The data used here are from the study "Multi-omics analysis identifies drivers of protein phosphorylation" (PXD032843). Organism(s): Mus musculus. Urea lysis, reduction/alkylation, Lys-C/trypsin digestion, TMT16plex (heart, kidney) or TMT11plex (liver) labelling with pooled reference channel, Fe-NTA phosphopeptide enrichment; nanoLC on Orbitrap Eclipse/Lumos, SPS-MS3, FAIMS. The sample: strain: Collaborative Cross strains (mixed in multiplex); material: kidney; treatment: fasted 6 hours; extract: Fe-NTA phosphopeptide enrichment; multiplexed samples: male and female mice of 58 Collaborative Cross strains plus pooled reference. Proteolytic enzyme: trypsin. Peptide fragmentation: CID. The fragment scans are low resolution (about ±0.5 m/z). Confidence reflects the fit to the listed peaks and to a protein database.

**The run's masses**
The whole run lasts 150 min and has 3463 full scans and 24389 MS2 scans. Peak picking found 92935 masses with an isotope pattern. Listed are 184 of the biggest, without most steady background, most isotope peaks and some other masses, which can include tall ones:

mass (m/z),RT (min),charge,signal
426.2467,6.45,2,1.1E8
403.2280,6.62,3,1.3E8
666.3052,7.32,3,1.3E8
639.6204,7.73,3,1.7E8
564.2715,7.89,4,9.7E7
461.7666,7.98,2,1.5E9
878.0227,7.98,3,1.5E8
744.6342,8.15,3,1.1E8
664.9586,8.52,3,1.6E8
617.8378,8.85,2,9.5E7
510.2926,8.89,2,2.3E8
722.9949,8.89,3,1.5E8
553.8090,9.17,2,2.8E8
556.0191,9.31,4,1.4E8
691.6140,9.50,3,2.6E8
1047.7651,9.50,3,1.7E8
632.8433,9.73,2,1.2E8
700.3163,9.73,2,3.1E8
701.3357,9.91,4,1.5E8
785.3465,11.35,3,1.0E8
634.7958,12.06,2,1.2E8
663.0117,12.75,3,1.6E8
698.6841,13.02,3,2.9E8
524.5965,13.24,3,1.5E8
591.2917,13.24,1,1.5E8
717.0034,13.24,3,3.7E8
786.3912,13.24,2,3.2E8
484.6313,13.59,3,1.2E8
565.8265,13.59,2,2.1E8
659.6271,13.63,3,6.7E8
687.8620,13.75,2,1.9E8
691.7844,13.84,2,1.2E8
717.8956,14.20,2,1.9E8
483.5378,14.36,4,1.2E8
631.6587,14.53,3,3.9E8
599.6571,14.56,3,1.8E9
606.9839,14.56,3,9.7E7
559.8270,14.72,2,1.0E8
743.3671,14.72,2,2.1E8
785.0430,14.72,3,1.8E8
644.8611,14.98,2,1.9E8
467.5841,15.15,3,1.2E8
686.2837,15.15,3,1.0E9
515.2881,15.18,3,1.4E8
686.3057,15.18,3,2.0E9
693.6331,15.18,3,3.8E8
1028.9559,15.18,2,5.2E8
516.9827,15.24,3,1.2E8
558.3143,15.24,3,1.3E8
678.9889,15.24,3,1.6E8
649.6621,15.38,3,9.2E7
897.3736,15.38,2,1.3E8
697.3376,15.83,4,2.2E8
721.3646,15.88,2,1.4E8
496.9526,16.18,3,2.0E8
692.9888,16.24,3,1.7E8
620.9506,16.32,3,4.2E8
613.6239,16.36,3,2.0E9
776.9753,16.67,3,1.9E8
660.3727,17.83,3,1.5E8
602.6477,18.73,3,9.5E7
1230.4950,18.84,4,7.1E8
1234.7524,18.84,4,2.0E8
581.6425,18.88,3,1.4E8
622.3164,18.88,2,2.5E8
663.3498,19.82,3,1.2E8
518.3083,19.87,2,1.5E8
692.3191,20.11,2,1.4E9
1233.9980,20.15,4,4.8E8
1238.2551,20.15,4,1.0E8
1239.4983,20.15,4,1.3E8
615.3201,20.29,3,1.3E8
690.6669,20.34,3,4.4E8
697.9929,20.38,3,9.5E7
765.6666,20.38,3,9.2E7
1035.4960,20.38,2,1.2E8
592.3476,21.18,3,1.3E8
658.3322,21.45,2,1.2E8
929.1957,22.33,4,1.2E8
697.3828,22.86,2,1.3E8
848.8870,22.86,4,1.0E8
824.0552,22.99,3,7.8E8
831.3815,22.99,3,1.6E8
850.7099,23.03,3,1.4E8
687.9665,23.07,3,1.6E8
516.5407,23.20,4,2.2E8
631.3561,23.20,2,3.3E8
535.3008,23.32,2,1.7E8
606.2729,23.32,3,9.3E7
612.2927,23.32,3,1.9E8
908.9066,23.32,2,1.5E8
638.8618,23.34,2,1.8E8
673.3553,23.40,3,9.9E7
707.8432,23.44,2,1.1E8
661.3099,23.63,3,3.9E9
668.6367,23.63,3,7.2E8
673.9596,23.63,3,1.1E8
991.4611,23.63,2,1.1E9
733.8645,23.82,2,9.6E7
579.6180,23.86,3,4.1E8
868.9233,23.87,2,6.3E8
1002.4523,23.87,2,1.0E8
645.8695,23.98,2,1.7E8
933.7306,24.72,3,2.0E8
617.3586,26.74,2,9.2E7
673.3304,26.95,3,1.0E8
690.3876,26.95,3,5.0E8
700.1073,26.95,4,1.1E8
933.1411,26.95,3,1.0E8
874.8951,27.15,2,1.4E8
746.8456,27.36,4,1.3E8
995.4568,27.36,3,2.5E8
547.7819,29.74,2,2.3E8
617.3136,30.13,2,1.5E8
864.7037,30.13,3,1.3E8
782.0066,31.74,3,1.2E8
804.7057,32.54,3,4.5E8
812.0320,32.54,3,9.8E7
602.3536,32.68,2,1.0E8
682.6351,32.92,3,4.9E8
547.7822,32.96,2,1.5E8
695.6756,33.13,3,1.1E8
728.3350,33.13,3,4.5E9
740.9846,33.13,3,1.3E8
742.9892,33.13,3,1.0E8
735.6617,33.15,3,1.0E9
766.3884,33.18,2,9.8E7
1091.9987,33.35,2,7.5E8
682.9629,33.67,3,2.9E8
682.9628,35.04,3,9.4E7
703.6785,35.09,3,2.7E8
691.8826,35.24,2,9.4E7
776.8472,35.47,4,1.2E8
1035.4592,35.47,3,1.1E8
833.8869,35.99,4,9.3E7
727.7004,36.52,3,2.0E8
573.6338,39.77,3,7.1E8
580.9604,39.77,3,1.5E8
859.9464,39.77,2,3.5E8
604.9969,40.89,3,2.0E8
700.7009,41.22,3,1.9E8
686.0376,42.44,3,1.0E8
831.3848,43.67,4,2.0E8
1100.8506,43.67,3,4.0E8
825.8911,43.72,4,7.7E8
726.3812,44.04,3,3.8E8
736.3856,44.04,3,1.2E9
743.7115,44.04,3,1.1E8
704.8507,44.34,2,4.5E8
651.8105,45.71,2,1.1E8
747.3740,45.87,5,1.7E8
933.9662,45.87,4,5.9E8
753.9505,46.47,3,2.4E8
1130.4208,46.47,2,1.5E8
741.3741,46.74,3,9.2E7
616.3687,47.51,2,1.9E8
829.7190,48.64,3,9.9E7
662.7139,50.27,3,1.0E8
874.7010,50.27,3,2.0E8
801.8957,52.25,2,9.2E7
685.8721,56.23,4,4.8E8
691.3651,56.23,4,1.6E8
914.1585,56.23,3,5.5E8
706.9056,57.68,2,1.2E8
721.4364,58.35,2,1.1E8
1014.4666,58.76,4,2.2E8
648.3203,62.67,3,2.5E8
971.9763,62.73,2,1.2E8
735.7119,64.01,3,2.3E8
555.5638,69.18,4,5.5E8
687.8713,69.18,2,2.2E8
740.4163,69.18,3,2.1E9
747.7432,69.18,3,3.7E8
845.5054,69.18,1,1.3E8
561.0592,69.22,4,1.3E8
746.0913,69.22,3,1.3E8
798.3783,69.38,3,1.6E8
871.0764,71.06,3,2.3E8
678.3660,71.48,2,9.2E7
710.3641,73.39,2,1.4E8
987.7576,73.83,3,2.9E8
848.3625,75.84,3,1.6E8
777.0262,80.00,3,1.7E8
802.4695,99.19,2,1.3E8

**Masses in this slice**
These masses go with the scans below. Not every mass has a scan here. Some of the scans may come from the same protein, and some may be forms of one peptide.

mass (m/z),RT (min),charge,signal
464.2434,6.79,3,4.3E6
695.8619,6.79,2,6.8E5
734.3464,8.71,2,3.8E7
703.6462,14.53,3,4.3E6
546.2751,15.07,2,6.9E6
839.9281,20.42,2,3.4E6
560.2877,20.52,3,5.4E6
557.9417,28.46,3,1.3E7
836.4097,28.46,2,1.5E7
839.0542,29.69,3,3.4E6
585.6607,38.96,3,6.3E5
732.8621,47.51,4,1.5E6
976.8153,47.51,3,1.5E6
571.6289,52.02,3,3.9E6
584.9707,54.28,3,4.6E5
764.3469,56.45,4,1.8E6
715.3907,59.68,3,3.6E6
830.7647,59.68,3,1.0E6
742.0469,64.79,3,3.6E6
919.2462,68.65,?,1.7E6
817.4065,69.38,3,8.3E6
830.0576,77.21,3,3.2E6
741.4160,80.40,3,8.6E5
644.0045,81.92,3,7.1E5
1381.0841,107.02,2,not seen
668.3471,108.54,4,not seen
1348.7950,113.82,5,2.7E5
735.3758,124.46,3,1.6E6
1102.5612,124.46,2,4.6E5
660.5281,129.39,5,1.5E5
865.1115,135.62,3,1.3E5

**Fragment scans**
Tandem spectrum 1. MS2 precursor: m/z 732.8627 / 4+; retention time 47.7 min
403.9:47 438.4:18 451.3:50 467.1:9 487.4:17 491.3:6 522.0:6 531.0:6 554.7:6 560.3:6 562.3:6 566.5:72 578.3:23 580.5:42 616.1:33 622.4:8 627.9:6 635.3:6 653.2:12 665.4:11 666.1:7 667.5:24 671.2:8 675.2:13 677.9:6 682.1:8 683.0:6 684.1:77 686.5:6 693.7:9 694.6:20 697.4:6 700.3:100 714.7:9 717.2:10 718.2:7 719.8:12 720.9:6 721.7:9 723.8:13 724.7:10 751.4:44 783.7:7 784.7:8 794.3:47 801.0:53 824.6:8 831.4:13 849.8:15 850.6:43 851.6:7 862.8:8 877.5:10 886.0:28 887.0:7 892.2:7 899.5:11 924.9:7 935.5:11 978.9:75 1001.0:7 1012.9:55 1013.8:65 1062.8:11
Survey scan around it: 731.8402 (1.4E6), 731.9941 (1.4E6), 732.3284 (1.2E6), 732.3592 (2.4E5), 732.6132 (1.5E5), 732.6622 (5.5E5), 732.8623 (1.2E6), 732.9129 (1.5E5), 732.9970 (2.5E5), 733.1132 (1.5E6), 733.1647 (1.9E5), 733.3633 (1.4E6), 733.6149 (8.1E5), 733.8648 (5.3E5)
Peak assignments: 403.9 [y4++]; 438.4 [y5-H3PO4++]; 451.3 [y1]; 487.4 [y5++]; 491.3 [b2]; 560.3 [b3-H2O]; 562.3 [y2-H2O]; 578.3 [b3]; 580.5 [y2]; 616.1 [b10++]; 622.4 [y8-H3PO4++]; 665.4 [b11++]; 671.2 [y8++]; 675.2 [b4]; 751.4 [y10-H3PO4++]; 794.3 [b13++]; 831.4 [b6]; 849.8 [y11++]; 862.8 [b14++]; 886.0 [y13-H3PO4++]; 899.5 [y12++]; 978.9 [b16++]; 1012.9 [b17-H3PO4++]
Plausible peptides:
  (tmtpro)-SVSPGVTQAVVEEHC(cam)AS(ph)PEEK(tmtpro): 99%
Source protein: Microtubule-associated protein 1B (Map1b, P14873)

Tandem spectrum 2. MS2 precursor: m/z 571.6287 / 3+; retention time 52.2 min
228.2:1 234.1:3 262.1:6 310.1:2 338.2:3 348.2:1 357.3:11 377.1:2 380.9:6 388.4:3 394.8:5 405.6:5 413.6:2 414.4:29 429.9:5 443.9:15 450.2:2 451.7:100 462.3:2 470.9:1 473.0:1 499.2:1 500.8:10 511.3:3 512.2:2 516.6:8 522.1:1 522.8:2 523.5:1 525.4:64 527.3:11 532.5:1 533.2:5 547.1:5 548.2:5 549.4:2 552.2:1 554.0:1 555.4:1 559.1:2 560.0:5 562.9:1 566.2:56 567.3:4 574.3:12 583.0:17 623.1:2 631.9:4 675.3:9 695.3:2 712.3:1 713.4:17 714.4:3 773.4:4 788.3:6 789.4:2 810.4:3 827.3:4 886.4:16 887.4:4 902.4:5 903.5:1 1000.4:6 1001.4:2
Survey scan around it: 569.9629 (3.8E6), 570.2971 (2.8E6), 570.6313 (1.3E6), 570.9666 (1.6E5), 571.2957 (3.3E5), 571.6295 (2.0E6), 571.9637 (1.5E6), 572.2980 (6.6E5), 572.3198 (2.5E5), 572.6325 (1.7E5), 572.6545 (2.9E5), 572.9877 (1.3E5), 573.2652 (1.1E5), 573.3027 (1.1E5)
Peak assignments: 338.2 [b4-H3PO4++]; 357.3 [y3++]; 394.8 [b5-H3PO4++]; 414.4 [y4++]; 443.9 [b5++]; 451.7 [b6-H3PO4++]; 500.8 [b6++]; 525.4 [b7-H3PO4++]; 548.2 [y2-H2O]; 574.3 [b7++]; 583.0 [b8-H3PO4++]; 631.9 [b8++]; 675.3 [b4-H3PO4]; 695.3 [y3-H2O]; 713.4 [y3]; 714.4 [y3 isotope]; 773.4 [b4]; 788.3 [b5-H3PO4]; 789.4 [b5-H3PO4 isotope]; 810.4 [y4-NH3]; 827.3 [y4]; 886.4 [b5]; 887.4 [b5 isotope]; 902.4 [b6-H3PO4]; 903.5 [b6-H3PO4 isotope]; 1000.4 [b6]; 1001.4 [b6 isotope]
Plausible peptides:
  (tmtpro)-T(ph)ASEINFDK(tmtpro): 50%
  (tmtpro)-TAS(ph)EINFDK(tmtpro): 50%
The fragments leave the site open.
Source protein: Mitogen-activated protein kinase kinase kinase kinase 5 (Map4k5, Q8BPM2)

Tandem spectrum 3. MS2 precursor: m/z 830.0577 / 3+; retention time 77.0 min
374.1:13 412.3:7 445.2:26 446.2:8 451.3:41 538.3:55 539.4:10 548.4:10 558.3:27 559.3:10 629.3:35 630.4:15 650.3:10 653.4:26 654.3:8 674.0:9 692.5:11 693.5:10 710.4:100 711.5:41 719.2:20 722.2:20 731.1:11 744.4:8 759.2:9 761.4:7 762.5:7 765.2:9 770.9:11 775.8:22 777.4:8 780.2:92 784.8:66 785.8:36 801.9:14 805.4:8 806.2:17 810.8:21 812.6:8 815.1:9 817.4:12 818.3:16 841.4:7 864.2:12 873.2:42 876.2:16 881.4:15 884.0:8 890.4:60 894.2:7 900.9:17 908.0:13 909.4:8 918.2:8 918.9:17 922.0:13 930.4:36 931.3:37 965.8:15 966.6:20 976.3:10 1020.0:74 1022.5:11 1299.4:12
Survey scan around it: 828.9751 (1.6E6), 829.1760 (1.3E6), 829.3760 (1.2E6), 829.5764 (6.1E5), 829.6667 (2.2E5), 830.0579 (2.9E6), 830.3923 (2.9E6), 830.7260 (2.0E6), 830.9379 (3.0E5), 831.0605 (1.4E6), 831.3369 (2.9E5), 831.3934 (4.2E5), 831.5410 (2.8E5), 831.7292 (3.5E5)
Peak assignments: 374.1 [b3]; 412.3 [y5++]; 445.2 [b4]; 446.2 [b4 isotope]; 451.3 [y1]; 538.3 [y2]; 539.4 [y2 isotope]; 558.3 [b5]; 559.3 [b5 isotope]; 629.3 [b6]; 630.4 [b6 isotope]; 653.4 [y3]; 654.3 [y3 isotope]; 674.0 [y9++]; 710.4 [y4]; 711.5 [y4 isotope]; 744.4 [b7]; 770.9 [y11-H2O++]; 780.2 [y11++]; 784.8 [b15-H3PO4++]; 805.4 [y5-H2O]; 873.2 [y13++]; 890.4 [b16++]; 909.4 [b17-H2O++]; 930.4 [b9 or y14++]; 965.8 [y15++]; 1022.5 [y16++]
Plausible peptides:
  (ac)-MEAALADGEPDRSS(ph)LLGDSK(tmtpro): 60%
  (ac)-MEAALADGEPDRS(ph)SLLGDSK(tmtpro): 35%
The fragments leave the site open.
Source protein: Oxysterol-binding protein-related protein 8 (Osbpl8, B9EJ86)

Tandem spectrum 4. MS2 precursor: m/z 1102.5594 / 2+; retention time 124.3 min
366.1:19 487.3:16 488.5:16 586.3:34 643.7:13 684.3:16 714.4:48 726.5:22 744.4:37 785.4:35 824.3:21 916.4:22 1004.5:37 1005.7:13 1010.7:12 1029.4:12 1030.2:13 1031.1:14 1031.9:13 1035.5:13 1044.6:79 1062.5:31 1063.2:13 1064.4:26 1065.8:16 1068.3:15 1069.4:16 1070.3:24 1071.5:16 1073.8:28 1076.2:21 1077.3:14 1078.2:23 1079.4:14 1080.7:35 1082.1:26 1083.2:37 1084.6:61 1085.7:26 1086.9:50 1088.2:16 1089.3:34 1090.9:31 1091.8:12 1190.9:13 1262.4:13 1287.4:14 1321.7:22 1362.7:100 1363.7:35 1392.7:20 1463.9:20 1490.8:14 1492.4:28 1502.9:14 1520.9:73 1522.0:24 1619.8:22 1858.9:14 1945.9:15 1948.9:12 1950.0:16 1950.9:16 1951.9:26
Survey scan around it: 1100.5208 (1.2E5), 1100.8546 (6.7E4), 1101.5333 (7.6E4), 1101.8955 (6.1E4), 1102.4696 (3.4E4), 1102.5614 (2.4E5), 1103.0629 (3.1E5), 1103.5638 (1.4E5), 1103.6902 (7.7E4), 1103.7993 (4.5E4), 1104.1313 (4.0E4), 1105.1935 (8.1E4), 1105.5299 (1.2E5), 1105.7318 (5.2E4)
Peak assignments: 487.3 [b2-H3PO4]; 586.3 [b3-H3PO4]; 684.3 [b3]; 714.4 [y6]; 744.4 [b5-H3PO4]; 785.4 [y7]; 824.3 [b5-H2O]; 916.4 [y8]; 1004.5 [b7-H3PO4]; 1084.6 [b7-H2O]; 1085.7 [b7-H2O isotope]; 1321.7 [b9-H3PO4]; 1362.7 [y11]; 1363.7 [y11 isotope]; 1392.7 [b10-H3PO4]; 1463.9 [y12]; 1490.8 [b10]; 1520.9 [y13]; 1522.0 [y13 isotope]; 1619.8 [y14]
Plausible peptides:
  (tmtpro)-S(ph)LVGTPYWMAPELISR: 99%
Source protein: Serine/threonine-protein kinase PAK 4 (Pak4, Q8BTW9)

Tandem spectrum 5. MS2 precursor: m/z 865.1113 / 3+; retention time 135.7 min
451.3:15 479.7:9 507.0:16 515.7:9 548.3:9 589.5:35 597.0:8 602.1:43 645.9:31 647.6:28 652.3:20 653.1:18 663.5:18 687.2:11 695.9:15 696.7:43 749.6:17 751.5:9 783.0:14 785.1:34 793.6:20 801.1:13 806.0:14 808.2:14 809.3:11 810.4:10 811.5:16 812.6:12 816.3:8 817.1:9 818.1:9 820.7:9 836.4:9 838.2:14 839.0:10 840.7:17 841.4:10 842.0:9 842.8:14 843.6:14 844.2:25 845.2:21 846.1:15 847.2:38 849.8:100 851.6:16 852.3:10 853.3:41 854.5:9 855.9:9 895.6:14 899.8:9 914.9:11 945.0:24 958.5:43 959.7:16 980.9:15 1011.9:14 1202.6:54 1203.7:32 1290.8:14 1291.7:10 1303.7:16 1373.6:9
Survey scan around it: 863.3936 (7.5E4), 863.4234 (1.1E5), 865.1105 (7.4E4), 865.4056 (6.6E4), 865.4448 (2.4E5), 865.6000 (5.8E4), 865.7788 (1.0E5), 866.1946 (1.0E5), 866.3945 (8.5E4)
Peak assignments: 589.5 [b8++]; 602.1 [y11++]; 645.9 [b9++]; 647.6 [b10-H3PO4++]; 652.3 [y12++]; 663.5 [b4]; 695.9 [b11-H3PO4++]; 696.7 [b10++]; 818.1 [b13-H3PO4++]; 958.5 [y9]; 1202.6 [y11]; 1203.7 [y11 isotope]; 1290.8 [b9]; 1291.7 [b9 isotope]; 1303.7 [y12]
Plausible peptides:
  (tmtpro)-SASLSS(ph)LFITPFPSPNSSLTR: 35%
  (tmtpro)-SASLS(ph)SLFITPFPSPNSSLTR: 30%
  (tmtpro)-SAS(ph)LSSLFITPFPSPNSSLTR: 15%
  (tmtpro)-S(ph)ASLSSLFITPFPSPNSSLTR: 10%
The fragments leave the site open.
Source protein: Folliculin-interacting protein 1 (Fnip1, Q68FD7)

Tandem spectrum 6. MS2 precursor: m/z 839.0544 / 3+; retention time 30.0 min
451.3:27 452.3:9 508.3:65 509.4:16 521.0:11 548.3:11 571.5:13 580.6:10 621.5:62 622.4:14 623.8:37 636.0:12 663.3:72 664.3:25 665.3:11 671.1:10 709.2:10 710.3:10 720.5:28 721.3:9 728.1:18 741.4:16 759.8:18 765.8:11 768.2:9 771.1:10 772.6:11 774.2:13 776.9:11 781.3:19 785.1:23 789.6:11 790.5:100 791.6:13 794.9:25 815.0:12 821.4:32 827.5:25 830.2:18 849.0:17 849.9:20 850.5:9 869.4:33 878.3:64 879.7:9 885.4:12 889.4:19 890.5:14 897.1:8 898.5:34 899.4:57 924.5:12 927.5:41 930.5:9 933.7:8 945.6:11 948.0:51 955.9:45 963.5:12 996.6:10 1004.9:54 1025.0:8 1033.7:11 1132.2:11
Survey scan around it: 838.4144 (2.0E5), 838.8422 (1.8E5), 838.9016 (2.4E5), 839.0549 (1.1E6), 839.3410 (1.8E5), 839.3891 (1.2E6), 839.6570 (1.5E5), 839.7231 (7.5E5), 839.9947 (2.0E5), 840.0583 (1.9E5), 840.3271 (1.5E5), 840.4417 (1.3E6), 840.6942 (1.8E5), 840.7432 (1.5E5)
Peak assignments: 451.3 [y1]; 452.3 [y1 isotope]; 508.3 [y2]; 509.4 [y2 isotope]; 548.3 [b2]; 571.5 [b7++]; 621.5 [y3]; 622.4 [y3 isotope]; 623.8 [y8++]; 636.0 [b8++]; 663.3 [b3]; 664.3 [b3 isotope]; 720.5 [y4]; 721.3 [y4 isotope]; 776.9 [b10++]; 878.3 [y12++]; 889.4 [b5]; 890.5 [b5 isotope]; 898.5 [b12++]; 899.4 [b13-H3PO4++]; 948.0 [b13++]; 963.5 [y6]
Plausible peptides:
  (tmtpro)-ENDPEHDES(ph)DNEVLGK(tmtpro): 99%
Source protein: Oxysterol-binding protein-related protein 8 (Osbpl8, B9EJ86)

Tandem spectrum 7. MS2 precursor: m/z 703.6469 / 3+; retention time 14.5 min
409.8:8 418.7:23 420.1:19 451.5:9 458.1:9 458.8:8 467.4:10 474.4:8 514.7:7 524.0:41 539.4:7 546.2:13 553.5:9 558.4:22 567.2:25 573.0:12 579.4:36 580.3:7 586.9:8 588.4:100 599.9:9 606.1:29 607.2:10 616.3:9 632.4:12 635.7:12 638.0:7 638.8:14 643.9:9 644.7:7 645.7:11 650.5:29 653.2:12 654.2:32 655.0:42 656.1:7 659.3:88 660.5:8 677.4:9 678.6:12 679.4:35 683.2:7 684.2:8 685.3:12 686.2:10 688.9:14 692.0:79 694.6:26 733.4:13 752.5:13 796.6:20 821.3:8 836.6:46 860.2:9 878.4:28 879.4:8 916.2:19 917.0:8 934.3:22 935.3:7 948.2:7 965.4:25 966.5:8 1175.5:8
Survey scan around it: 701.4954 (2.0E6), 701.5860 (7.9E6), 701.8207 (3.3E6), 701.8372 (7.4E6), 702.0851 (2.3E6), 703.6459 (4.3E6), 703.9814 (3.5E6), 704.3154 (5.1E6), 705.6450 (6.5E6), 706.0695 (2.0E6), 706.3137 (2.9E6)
Peak assignments: 420.1 [y4]; 567.2 [b9-H3PO4++]; 579.4 [y12-H2O++]; 588.4 [y12++]; 606.1 [y6]; 607.2 [y6 isotope]; 616.3 [b9++]; 752.5 [b12++]; 796.6 [b14-H3PO4++]; 821.3 [y8]; 878.4 [y9]; 879.4 [y9 isotope]; 934.3 [b6]; 935.3 [b6 isotope]; 965.4 [y10]; 966.5 [y10 isotope]; 1175.5 [y12]
Plausible peptides:
  (tmtpro)-SAS(ph)C(cam)GSPLSGNTGEGTSR: 40%
  (tmtpro)-S(ph)ASC(cam)GSPLSGNTGEGTSR: 30%
  (tmtpro)-SASC(cam)GS(ph)PLSGNTGEGTSR: 20%
The fragments leave the site open.
Source protein: Ral guanine nucleotide dissociation stimulator-like 2 (Rgl2, Q61193)

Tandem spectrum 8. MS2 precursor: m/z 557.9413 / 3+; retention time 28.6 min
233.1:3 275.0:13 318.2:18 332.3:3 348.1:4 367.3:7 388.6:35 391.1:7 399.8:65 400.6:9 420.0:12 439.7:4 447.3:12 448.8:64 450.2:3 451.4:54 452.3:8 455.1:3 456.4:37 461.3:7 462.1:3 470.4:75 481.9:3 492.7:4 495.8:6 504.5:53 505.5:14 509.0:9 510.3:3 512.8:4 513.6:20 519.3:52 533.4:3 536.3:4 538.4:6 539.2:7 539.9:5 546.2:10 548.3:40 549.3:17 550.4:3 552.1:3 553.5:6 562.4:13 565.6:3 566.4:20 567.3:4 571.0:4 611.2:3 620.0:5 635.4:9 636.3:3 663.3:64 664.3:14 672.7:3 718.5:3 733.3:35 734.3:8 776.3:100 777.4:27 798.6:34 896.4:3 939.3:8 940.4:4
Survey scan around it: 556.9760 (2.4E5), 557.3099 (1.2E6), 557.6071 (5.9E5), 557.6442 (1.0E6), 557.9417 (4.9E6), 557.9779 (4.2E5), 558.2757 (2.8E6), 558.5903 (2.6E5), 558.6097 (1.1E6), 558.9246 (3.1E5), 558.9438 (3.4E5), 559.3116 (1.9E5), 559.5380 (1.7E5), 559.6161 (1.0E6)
Peak assignments: 318.2 [y3-H3PO4++]; 388.6 [b4++]; 399.8 [y4-H3PO4++]; 420.0 [b1]; 448.8 [y4++]; 451.4 [y1]; 452.3 [y1 isotope]; 456.4 [y5-H3PO4++]; 470.4 [b5++]; 513.6 [y6-H3PO4++]; 548.3 [b2]; 549.3 [b2 isotope]; 562.4 [b7-H3PO4++]; 566.4 [y2]; 567.3 [y2 isotope]; 611.2 [b7++]; 635.4 [y3-H3PO4 or a3]; 663.3 [b3]; 664.3 [b3 isotope]; 733.3 [y3]; 734.3 [y3 isotope]; 776.3 [b4]; 777.4 [b4 isotope]; 896.4 [y4]; 939.3 [b5]; 940.4 [b5 isotope]
Plausible peptides:
  (tmtpro)-DQDLYS(ph)DK(tmtpro): 99%
Source protein: Oxysterol-binding protein-related protein 8 (Osbpl8, B9EJ86)

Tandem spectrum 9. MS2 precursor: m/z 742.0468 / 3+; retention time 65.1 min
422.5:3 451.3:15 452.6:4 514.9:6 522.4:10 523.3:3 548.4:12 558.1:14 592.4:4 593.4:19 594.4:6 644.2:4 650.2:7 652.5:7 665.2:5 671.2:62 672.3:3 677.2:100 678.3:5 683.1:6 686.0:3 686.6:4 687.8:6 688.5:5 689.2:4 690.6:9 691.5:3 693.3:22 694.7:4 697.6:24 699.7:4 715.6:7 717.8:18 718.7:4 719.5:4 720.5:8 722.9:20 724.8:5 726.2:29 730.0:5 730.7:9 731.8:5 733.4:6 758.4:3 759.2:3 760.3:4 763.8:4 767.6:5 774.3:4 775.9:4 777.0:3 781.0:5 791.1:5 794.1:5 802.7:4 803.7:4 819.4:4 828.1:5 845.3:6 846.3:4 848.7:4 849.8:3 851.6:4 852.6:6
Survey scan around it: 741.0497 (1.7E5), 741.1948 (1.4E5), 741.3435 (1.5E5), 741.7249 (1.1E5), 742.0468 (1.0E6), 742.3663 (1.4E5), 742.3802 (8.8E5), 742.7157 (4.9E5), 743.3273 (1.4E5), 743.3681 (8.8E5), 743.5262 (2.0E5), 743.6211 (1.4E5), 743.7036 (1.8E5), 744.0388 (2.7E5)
Peak assignments: 451.3 [y1]; 522.4 [y2]; 523.3 [y2 isotope]; 548.4 [b3-H3PO4]; 593.4 [y3]; 594.4 [y3 isotope]; 697.6 [y11-H3PO4++]
Plausible peptides:
  (tmtpro)-S(ph)SSSLLAS(ph)PSHIAAK(tmtpro): 20%
  (tmtpro)-SSSSLLAS(ph)PS(ph)HIAAK(tmtpro): 15%
  (tmtpro)-SSSS(ph)LLAS(ph)PSHIAAK(tmtpro): 10%
  (tmtpro)-S(ph)SSSLLASPS(ph)HIAAK(tmtpro): 10%
  something else: 45%
The fragments leave the site open.
Source protein: Extended synaptotagmin-2 (Esyt2, Q3TZZ7), if the peptide is right

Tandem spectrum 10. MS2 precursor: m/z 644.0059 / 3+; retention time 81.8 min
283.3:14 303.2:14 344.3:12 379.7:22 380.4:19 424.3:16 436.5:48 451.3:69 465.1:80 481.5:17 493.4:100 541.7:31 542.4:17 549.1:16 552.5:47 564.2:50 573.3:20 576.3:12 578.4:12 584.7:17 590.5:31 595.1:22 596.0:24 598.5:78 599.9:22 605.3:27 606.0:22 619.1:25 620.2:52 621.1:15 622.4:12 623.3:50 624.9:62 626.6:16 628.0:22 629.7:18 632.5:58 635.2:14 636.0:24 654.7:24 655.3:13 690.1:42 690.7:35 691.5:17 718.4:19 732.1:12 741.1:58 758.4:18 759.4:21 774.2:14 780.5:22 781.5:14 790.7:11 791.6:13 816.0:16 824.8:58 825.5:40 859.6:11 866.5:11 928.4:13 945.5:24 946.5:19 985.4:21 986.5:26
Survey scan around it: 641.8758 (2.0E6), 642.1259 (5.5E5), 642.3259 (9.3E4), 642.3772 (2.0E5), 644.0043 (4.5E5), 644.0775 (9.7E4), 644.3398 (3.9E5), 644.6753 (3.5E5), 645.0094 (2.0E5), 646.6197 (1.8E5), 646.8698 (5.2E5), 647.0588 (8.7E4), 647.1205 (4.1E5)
Peak assignments: 541.7 [b9++]; 619.1 [b11++]; 623.3 [y6]; 654.7 [b12++]; 758.4 [b5]; 824.8 [b16++]; 928.4 [b7]; 945.5 [y10]
Plausible peptides:
  (tmtpro)-TPLAALGGPGPAPTAAS(ph)P: 90%
Source protein: Castor zinc finger 1 (Casz1, B1AS46)

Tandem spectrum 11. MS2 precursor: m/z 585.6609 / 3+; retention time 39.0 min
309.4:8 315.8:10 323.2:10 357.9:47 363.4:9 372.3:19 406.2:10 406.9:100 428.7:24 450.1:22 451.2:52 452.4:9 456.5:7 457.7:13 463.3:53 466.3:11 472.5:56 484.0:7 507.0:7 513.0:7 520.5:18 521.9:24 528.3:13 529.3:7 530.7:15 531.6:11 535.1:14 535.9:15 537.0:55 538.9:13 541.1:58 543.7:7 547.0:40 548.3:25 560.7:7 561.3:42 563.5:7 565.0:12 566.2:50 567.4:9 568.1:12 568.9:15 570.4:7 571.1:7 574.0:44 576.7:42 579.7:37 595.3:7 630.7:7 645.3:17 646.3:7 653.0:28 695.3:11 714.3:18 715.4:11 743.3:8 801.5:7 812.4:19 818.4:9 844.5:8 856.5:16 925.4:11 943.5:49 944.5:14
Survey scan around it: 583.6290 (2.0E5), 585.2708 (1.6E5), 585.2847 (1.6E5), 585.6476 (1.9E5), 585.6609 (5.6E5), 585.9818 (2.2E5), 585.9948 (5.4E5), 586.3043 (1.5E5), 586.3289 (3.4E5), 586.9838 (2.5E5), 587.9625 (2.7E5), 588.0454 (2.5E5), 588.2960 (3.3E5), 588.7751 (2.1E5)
Peak assignments: 309.4 [y3-H3PO4++]; 315.8 [b3++]; 372.3 [b4++]; 406.9 [y4++]; 428.7 [b5++]; 450.1 [y5++]; 451.2 [y1]; 452.4 [y1 isotope]; 457.7 [y6-H3PO4++]; 463.3 [b6-H2O++]; 472.5 [b6++]; 507.0 [y6++]; 548.3 [y2]; 563.5 [y7++]; 565.0 [y8-H3PO4++]; 579.7 [precursor-H2O+++]; 595.3 [b8-H2O++]; 653.0 [b9++]; 714.3 [y4-H3PO4]; 801.5 [y5-H3PO4]; 812.4 [y4]; 856.5 [b5]; 925.4 [b6-H2O]; 943.5 [b6]; 944.5 [b6 isotope]
Plausible peptides:
  (tmtpro)-SHTLLSPS(ph)PK(tmtpro): 99%
Source protein: Potassium voltage-gated channel subfamily KQT member 1 (Kcnq1, P97414)

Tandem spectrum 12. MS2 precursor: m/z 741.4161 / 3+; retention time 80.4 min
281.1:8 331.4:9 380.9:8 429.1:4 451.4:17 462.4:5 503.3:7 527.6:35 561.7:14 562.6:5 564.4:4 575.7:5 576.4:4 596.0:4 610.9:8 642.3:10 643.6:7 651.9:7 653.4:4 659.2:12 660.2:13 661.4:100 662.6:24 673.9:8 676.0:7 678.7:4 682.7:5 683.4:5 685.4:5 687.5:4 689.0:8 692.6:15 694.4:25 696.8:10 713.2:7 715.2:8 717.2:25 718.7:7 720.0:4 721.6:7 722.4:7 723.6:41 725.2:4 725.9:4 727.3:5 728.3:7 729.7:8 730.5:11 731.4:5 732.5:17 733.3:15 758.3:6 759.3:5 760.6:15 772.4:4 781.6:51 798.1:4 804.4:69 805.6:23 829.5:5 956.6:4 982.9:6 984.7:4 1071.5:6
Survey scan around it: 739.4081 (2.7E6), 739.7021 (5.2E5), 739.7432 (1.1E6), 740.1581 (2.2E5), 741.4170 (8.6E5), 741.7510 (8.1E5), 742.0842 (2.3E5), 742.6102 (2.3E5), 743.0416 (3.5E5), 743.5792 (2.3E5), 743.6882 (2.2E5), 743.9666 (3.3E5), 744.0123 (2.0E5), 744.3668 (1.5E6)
Peak assignments: 331.4 [y3++]; 451.4 [y1]; 527.6 [y7++]; 564.4 [y2]; 610.9 [y8++]; 661.4 [y3]; 662.6 [y3 isotope]; 760.6 [y4]; 781.6 [b12++]; 804.4 [b5]; 956.6 [y6]; 1071.5 [b8-H3PO4]
Plausible peptides:
  (tmtpro)-EAEVAPTS(ph)PPVVPLK(tmtpro): 98%
Source protein: KAT8 regulatory NSL complex subunit 1 (Kansl1, Q80TG1)

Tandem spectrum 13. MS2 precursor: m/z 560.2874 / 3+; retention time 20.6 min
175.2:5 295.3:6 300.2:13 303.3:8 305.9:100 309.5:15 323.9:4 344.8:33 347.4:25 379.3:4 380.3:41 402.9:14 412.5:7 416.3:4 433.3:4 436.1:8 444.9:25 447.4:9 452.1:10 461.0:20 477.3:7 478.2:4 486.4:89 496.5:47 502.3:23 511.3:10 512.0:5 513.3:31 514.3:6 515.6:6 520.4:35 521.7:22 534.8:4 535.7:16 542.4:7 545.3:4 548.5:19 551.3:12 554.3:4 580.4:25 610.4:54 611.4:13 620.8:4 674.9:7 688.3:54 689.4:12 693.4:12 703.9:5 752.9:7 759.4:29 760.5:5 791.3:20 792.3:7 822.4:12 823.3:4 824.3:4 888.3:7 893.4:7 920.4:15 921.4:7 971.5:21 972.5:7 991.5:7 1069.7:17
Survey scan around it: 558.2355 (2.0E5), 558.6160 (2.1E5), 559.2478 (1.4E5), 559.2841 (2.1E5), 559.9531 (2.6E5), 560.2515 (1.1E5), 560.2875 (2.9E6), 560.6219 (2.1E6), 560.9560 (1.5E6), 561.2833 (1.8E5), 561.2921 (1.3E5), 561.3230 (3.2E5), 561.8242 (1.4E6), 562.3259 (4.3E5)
Peak assignments: 175.2 [y1]; 303.3 [y2]; 305.9 [y5++]; 309.5 [b4++]; 344.8 [b5++]; 347.4 [y6-H3PO4++]; 380.3 [b6++]; 416.3 [y3]; 433.3 [b2]; 444.9 [b7++]; 447.4 [y8-H3PO4++]; 461.0 [y7++]; 486.4 [b8-H3PO4++]; 496.5 [y8++]; 502.3 [b3-H2O]; 513.3 [y4]; 514.3 [y4 isotope]; 520.4 [b3]; 534.8 [b9-H3PO4++]; 535.7 [b8++]; 580.4 [y10++]; 610.4 [y5]; 611.4 [y5 isotope]; 688.3 [b5]; 689.4 [b5 isotope]; 693.4 [y6-H3PO4]; 703.9 [b12-H3PO4++]; 752.9 [b12++]; 759.4 [b6]; 760.5 [b6 isotope]; 791.3 [y6]; 792.3 [y6 isotope]; 822.4 [y7-H3PO4]; 823.3 [y7-H3PO4 isotope]; 888.3 [b7]; 893.4 [y8-H3PO4]; 920.4 [y7]; 921.4 [y7 isotope]; 971.5 [b8-H3PO4]; 972.5 [b8-H3PO4 isotope]; 991.5 [y8]; 1069.7 [b8]
Plausible peptides:
  (tmtpro)-GASPAAET(ph)PPLQR: 99%
Source protein: Epidermal growth factor receptor kinase substrate 8-like protein 1 (Eps8l1, Q8R5F8)

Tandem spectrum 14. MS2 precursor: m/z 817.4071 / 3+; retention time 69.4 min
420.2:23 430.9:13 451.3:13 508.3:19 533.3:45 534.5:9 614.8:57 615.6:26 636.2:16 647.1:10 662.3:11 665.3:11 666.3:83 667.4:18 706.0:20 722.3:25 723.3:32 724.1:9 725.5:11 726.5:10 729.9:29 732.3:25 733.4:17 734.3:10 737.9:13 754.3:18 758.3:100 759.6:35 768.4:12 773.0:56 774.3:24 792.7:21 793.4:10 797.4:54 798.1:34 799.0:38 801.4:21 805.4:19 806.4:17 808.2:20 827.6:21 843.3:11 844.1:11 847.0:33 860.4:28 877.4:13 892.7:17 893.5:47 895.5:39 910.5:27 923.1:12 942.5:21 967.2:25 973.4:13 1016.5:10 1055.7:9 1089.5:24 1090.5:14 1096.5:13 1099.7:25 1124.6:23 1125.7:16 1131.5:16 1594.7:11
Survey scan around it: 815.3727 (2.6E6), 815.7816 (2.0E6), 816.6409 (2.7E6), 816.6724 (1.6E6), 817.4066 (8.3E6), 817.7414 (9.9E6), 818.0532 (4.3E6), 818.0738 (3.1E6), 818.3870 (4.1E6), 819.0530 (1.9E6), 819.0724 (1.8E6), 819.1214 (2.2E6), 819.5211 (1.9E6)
Peak assignments: 420.2 [b1]; 430.9 [y7++]; 451.3 [y3]; 508.3 [y4]; 533.3 [b2]; 534.5 [b2 isotope]; 614.8 [y11++]; 636.2 [y5]; 647.1 [b10-H3PO4++]; 706.0 [y13-H3PO4++]; 723.3 [y6]; 724.1 [y6 isotope]; 758.3 [b4]; 798.1 [y15-H3PO4++ or y14++]; 847.0 [y15++]; 860.4 [y7]; 910.5 [y17-H3PO4++]; 923.1 [b15-H3PO4++]; 942.5 [b6]; 967.2 [y18-H3PO4++]; 973.4 [y8]; 1016.5 [y18++]; 1055.7 [b7]; 1089.5 [b18-H3PO4++]; 1124.6 [b8-H3PO4]; 1125.7 [b8-H3PO4 isotope]; 1131.5 [y10]; 1594.7 [y15-H3PO4]
Plausible peptides:
  (tmtpro)-DLPQPSLS(ph)PASLHSQGFER: 98%
Source protein: Oxysterol-binding protein-related protein 8 (Osbpl8, B9EJ86)

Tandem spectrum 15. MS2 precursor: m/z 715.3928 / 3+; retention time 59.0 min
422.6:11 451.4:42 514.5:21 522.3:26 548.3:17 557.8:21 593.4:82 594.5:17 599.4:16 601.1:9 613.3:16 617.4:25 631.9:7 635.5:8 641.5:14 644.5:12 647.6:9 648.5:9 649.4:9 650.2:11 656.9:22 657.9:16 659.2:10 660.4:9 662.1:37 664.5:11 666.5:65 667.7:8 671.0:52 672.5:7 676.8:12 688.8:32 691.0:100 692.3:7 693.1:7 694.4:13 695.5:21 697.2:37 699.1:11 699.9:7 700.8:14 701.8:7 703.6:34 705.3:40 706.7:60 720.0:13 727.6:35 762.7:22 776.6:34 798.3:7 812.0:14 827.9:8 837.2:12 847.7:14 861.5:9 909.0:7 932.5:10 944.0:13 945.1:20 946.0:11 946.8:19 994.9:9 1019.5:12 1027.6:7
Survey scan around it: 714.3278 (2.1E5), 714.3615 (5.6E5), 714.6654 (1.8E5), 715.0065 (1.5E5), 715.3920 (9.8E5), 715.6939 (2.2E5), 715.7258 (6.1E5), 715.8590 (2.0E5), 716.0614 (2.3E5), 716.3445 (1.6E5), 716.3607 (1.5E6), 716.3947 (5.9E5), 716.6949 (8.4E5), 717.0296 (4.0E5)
Peak assignments: 451.4 [y1]; 514.5 [y7++]; 522.3 [y2]; 548.3 [b3-H2O]; 557.8 [y8++]; 593.4 [y3]; 594.5 [y3 isotope]; 650.2 [y10++]; 671.0 [b11-H3PO4++]; 706.7 [y11++ or y4]; 720.0 [b11++]; 727.6 [b12-H3PO4++]; 776.6 [b12++]; 798.3 [b14-H3PO4++]; 812.0 [b13++]; 827.9 [y14-H3PO4++]; 847.7 [b14++]; 861.5 [b6-H3PO4]; 1027.6 [y7]
Plausible peptides:
  (tmtpro)-SSSS(ph)LLASPSHIAAK(tmtpro): 35%
  (tmtpro)-SSS(ph)SLLASPSHIAAK(tmtpro): 25%
  (tmtpro)-SS(ph)SSLLASPSHIAAK(tmtpro): 25%
  (tmtpro)-S(ph)SSSLLASPSHIAAK(tmtpro): 10%
The fragments leave the site open.
Source protein: Extended synaptotagmin-2 (Esyt2, Q3TZZ7)

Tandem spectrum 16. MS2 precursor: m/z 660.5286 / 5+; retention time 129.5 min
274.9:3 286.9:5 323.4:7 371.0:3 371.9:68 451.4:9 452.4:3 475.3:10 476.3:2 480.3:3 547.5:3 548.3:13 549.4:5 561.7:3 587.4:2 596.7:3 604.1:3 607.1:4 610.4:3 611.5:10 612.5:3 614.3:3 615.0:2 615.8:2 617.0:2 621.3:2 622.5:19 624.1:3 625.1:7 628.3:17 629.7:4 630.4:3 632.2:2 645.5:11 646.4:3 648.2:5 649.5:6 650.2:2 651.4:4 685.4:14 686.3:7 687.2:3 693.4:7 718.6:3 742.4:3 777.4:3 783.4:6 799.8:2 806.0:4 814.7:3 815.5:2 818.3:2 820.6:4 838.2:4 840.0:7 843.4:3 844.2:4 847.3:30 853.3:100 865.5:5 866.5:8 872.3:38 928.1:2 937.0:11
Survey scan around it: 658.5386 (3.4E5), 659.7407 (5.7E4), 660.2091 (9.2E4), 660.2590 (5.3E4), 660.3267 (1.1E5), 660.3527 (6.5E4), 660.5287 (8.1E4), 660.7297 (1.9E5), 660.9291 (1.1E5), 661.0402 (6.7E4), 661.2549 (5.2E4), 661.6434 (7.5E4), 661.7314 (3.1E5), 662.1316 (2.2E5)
Peak assignments: none made
Plausible peptides: unassigned

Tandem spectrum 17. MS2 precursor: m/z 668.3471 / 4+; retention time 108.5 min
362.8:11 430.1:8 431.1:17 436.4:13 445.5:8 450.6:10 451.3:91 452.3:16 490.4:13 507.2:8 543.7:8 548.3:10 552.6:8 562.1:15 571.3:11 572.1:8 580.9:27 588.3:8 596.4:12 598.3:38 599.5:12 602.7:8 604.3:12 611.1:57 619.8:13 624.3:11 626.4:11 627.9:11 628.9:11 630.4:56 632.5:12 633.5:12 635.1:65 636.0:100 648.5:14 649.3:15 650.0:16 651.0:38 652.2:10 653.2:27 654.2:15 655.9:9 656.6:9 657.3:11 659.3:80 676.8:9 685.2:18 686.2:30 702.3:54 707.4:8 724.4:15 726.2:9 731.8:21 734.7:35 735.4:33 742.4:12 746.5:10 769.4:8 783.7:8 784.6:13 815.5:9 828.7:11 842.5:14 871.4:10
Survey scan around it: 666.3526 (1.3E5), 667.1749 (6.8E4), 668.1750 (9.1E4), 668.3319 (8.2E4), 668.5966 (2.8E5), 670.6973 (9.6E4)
Peak assignments: 451.3 [y1]; 452.3 [y1 isotope]; 507.2 [b8-H3PO4++]; 552.6 [y7++]; 571.3 [b9-H3PO4++]; 598.3 [y2]; 599.5 [y2 isotope]; 627.9 [b10-H3PO4++]; 676.8 [b10++]; 685.2 [y3 or b11-H3PO4++]; 707.4 [y10-H2O++]; 742.4 [y4]; 746.5 [b5]; 842.5 [b14-H3PO4++]
Plausible peptides:
  (tmtpro)-LGGDVS(ph)PTQIDVSQFGSFK(tmtpro): 95%
Source protein: Microtubule-associated protein 1B (Map1b, P14873)

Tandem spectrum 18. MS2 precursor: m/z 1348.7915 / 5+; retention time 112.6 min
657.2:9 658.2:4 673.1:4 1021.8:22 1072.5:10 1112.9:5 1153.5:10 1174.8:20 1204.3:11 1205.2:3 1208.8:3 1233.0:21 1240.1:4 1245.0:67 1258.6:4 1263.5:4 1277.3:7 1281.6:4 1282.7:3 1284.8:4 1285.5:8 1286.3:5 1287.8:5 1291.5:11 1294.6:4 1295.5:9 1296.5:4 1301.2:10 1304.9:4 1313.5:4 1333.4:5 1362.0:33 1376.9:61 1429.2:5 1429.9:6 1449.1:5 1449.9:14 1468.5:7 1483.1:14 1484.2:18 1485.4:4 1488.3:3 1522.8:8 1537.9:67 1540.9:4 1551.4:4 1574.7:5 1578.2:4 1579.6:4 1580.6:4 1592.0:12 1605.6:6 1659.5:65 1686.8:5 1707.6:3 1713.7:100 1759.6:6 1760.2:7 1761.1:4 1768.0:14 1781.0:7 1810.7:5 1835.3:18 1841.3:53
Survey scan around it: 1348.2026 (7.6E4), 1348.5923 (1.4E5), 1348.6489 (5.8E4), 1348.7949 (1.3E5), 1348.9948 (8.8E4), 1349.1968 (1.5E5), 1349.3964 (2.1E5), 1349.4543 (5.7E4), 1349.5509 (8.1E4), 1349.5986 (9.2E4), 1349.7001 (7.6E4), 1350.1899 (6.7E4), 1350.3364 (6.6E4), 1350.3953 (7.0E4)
Peak assignments: none made
Plausible peptides: no confident match

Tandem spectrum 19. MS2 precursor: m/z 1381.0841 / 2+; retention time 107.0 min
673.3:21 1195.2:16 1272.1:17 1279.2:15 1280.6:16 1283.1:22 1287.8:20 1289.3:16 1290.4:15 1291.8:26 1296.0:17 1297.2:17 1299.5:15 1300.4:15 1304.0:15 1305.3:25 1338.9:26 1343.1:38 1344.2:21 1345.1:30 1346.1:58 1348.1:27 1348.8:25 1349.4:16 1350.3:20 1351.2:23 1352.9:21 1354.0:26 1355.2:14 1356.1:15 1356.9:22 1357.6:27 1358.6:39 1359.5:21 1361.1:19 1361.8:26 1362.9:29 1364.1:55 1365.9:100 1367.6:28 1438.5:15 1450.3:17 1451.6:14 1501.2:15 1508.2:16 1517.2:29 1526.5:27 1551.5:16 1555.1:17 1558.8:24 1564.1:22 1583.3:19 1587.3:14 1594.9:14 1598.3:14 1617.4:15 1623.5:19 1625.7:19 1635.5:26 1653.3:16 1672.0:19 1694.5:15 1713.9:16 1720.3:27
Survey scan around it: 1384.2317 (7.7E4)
Peak assignments: none made
Plausible peptides: no reliable match

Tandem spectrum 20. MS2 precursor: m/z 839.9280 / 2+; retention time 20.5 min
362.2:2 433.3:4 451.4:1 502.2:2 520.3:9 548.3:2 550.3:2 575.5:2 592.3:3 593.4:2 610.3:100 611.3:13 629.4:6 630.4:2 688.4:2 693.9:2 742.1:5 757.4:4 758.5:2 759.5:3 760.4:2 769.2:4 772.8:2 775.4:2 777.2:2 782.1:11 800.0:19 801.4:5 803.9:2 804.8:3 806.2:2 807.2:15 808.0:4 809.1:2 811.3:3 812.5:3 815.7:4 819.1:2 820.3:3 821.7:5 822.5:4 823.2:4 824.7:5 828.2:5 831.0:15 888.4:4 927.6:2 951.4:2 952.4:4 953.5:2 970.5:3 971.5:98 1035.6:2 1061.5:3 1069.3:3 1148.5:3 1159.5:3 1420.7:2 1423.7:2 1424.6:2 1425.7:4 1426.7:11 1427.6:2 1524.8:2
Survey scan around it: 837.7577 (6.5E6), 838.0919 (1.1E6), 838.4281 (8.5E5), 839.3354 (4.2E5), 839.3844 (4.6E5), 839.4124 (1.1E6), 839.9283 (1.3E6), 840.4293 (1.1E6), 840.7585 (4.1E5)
Same neutral mass as scan 13, in a different charge state and at about the same time. Shared peaks include that scan's b2, b3, b5, b6, b7, b8 and y5.
Peak assignments: 362.2 [b1]; 433.3 [b2]; 502.2 [b3-H2O]; 520.3 [b3]; 592.3 [y5-H2O]; 610.3 [y5]; 611.3 [y5 isotope]; 688.4 [b5]; 759.5 [b6]; 822.5 [y7-H3PO4]; 831.0 [precursor-H2O++]; 888.4 [b7]; 971.5 [b8-H3PO4]; 1061.5 [y10-H3PO4]; 1069.3 [b8]; 1159.5 [y10]
Plausible peptides:
  (tmtpro)-GASPAAET(ph)PPLQR: 99%
Source protein: Epidermal growth factor receptor kinase substrate 8-like protein 1 (Eps8l1, Q8R5F8)

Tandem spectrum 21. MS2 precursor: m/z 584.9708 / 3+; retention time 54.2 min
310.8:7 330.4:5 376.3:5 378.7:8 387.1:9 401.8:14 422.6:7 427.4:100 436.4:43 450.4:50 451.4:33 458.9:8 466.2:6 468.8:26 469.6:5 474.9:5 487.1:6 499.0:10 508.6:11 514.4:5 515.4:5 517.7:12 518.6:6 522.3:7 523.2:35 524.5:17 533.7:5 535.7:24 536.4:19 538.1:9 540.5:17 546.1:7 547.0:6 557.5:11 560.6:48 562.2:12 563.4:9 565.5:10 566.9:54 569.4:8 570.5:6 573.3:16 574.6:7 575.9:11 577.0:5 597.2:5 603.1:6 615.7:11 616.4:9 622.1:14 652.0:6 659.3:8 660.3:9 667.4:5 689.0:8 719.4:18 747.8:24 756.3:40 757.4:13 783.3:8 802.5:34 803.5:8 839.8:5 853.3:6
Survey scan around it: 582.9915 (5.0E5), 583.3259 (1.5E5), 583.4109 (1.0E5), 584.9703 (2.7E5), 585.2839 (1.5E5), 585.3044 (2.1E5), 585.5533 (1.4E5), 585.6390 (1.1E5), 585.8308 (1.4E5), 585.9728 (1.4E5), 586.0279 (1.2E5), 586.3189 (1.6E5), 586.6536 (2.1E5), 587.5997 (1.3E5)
Peak assignments: 376.3 [y4]; 378.7 [y8++]; 427.4 [y9++]; 468.8 [y10-H3PO4++]; 499.0 [b7-H3PO4++]; 517.7 [y10++]; 523.2 [b2]; 562.2 [y6]; 566.9 [y12-H3PO4++ or y11++]; 615.7 [y12++]; 659.3 [y7]; 719.4 [b4]; 756.3 [y8]; 757.4 [y8 isotope]; 802.5 [b5-H3PO4]; 803.5 [b5-H3PO4 isotope]; 853.3 [y9]
Plausible peptides:
  (tmtpro)-FAPVT(ph)PPPSVGGSR: 99%
Source protein: F-box/LRR-repeat protein 20 (Fbxl20, Q9CZV8)

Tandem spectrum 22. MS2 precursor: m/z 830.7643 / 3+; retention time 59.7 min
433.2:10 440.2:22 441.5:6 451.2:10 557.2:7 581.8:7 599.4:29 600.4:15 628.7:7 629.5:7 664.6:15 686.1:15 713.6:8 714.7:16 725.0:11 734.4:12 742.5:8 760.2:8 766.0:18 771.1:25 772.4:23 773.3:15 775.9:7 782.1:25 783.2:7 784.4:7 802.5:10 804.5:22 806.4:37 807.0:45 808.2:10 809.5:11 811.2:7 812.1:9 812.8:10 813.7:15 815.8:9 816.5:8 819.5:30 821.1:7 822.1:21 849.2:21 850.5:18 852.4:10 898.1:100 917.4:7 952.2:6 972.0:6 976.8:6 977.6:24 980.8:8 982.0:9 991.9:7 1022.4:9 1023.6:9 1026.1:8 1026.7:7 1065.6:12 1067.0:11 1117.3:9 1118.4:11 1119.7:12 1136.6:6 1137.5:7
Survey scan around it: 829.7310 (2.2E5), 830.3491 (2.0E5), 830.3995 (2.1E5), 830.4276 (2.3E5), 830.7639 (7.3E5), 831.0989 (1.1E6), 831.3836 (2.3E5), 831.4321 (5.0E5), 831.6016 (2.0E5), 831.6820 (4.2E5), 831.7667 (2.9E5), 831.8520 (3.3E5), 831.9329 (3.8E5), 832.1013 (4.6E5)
Peak assignments: 433.2 [b2]; 440.2 [y4]; 599.4 [b4-H3PO4]; 600.4 [b4-H3PO4 isotope]; 664.6 [b12-H3PO4++]; 686.1 [y13++]; 713.6 [b12++]; 714.7 [y14++]; 734.4 [y7-H2O]; 771.1 [y15++]; 772.4 [b14-H3PO4++]; 849.2 [y17++]; 852.4 [b7-H3PO4]; 972.0 [y19-H2O++]; 976.8 [b18-H3PO4++]; 1022.4 [b9-H3PO4]; 1065.6 [y10]; 1136.6 [y11]
Plausible peptides:
  (tmtpro)-GAPS(ph)PGVLGPHASEPQLAPPAR: 99%
Source protein: Serine/threonine-protein kinase PAK 4 (Pak4, Q8BTW9)

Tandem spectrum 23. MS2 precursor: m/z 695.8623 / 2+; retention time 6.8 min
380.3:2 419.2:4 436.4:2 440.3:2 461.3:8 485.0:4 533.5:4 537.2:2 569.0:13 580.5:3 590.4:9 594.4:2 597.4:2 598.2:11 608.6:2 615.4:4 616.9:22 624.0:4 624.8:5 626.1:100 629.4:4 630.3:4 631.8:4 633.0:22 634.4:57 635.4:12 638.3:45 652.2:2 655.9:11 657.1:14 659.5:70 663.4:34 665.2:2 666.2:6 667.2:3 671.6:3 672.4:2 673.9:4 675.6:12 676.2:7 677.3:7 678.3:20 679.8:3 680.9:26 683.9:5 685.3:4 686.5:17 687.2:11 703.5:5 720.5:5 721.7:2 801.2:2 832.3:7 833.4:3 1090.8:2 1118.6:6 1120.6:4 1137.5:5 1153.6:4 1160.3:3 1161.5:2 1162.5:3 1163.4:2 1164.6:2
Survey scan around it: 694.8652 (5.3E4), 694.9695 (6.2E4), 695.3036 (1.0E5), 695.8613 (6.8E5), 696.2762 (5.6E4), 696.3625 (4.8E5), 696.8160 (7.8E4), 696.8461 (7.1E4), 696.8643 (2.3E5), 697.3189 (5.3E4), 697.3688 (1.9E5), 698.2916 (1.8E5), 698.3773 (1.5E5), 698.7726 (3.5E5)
Peak assignments: 440.3 [y4]; 461.3 [b1]; 537.2 [y5]; 590.4 [b2]; 634.4 [y6]; 635.4 [y6 isotope]; 659.5 [b3-H3PO4]; 703.5 [y7-H3PO4]; 801.2 [y7]; 832.3 [y8-H3PO4]; 833.4 [y8-H3PO4 isotope]; 1118.6 [b8-H3PO4]
Plausible peptides:
  (tmtpro)-RES(ph)PPPPAR: 99%
Source protein: Serine/threonine-protein kinase PAK 4 (Pak4, Q8BTW9)

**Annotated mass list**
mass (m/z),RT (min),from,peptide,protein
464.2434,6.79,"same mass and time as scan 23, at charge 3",(tmtpro)-RES(ph)PPPPAR,Pak4
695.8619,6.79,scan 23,(tmtpro)-RES(ph)PPPPAR,Pak4
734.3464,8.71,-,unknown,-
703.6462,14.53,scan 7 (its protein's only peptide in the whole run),(tmtpro)-SAS(ph)C(cam)GSPLSGNTGEGTSR (site uncertain),Rgl2 (rests on one peptide)
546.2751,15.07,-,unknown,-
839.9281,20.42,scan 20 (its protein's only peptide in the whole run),(tmtpro)-GASPAAET(ph)PPLQR,Eps8l1 (rests on one peptide)
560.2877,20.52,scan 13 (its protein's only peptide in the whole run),(tmtpro)-GASPAAET(ph)PPLQR,Eps8l1 (rests on one peptide)
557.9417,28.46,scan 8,(tmtpro)-DQDLYS(ph)DK(tmtpro),Osbpl8
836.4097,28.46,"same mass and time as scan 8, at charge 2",(tmtpro)-DQDLYS(ph)DK(tmtpro),Osbpl8
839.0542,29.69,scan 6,(tmtpro)-ENDPEHDES(ph)DNEVLGK(tmtpro),Osbpl8
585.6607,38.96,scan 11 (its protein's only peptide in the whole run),(tmtpro)-SHTLLSPS(ph)PK(tmtpro),Kcnq1 (rests on one peptide)
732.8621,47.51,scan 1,(tmtpro)-SVSPGVTQAVVEEHC(cam)AS(ph)PEEK(tmtpro),Map1b
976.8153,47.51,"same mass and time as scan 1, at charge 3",(tmtpro)-SVSPGVTQAVVEEHC(cam)AS(ph)PEEK(tmtpro),Map1b
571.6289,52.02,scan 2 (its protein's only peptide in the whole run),(tmtpro)-T(ph)ASEINFDK(tmtpro) (site uncertain),Map4k5 (rests on one peptide)
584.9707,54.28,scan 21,(tmtpro)-FAPVT(ph)PPPSVGGSR,Fbxl20
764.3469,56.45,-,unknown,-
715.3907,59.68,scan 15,(tmtpro)-SSSS(ph)LLASPSHIAAK(tmtpro) (site uncertain),Esyt2
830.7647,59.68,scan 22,(tmtpro)-GAPS(ph)PGVLGPHASEPQLAPPAR,Pak4
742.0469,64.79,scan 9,(tmtpro)-S(ph)SSSLLAS(ph)PSHIAAK(tmtpro) (only a guess),"Esyt2, if the peptide is right"
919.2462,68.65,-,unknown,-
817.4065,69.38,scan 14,(tmtpro)-DLPQPSLS(ph)PASLHSQGFER,Osbpl8
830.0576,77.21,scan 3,(ac)-MEAALADGEPDRSS(ph)LLGDSK(tmtpro) (site uncertain),Osbpl8
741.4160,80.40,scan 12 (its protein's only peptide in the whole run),(tmtpro)-EAEVAPTS(ph)PPVVPLK(tmtpro),Kansl1 (rests on one peptide)
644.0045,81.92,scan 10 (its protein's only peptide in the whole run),(tmtpro)-TPLAALGGPGPAPTAAS(ph)P,Casz1 (rests on one peptide)
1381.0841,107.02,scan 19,unknown,-
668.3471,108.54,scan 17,(tmtpro)-LGGDVS(ph)PTQIDVSQFGSFK(tmtpro),Map1b
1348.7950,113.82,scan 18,unknown,-
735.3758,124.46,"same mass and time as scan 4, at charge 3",(tmtpro)-S(ph)LVGTPYWMAPELISR,Pak4
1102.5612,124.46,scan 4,(tmtpro)-S(ph)LVGTPYWMAPELISR,Pak4
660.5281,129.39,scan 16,unknown,-
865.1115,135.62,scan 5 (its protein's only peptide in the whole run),(tmtpro)-SASLSS(ph)LFITPFPSPNSSLTR (site uncertain),Fnip1 (rests on one peptide)

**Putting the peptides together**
- Scans 1 and 17: 2 peptides of Microtubule-associated protein 1B (Map1b, P14873). These scans cover residues 1291-1311 and 1492-1510 of its 2464 residues.
- Scans 3, 6, 8 and 14: 4 peptides of Oxysterol-binding protein-related protein 8 (Osbpl8, B9EJ86). These scans cover residues 1-20, 58-76, 323-330 and 334-349 of its 889 residues.
- Scans 4, 22 and 23: 3 peptides of Serine/threonine-protein kinase PAK 4 (Pak4, Q8BTW9). These scans cover residues 102-110, 254-275 and 476-491 of its 593 residues.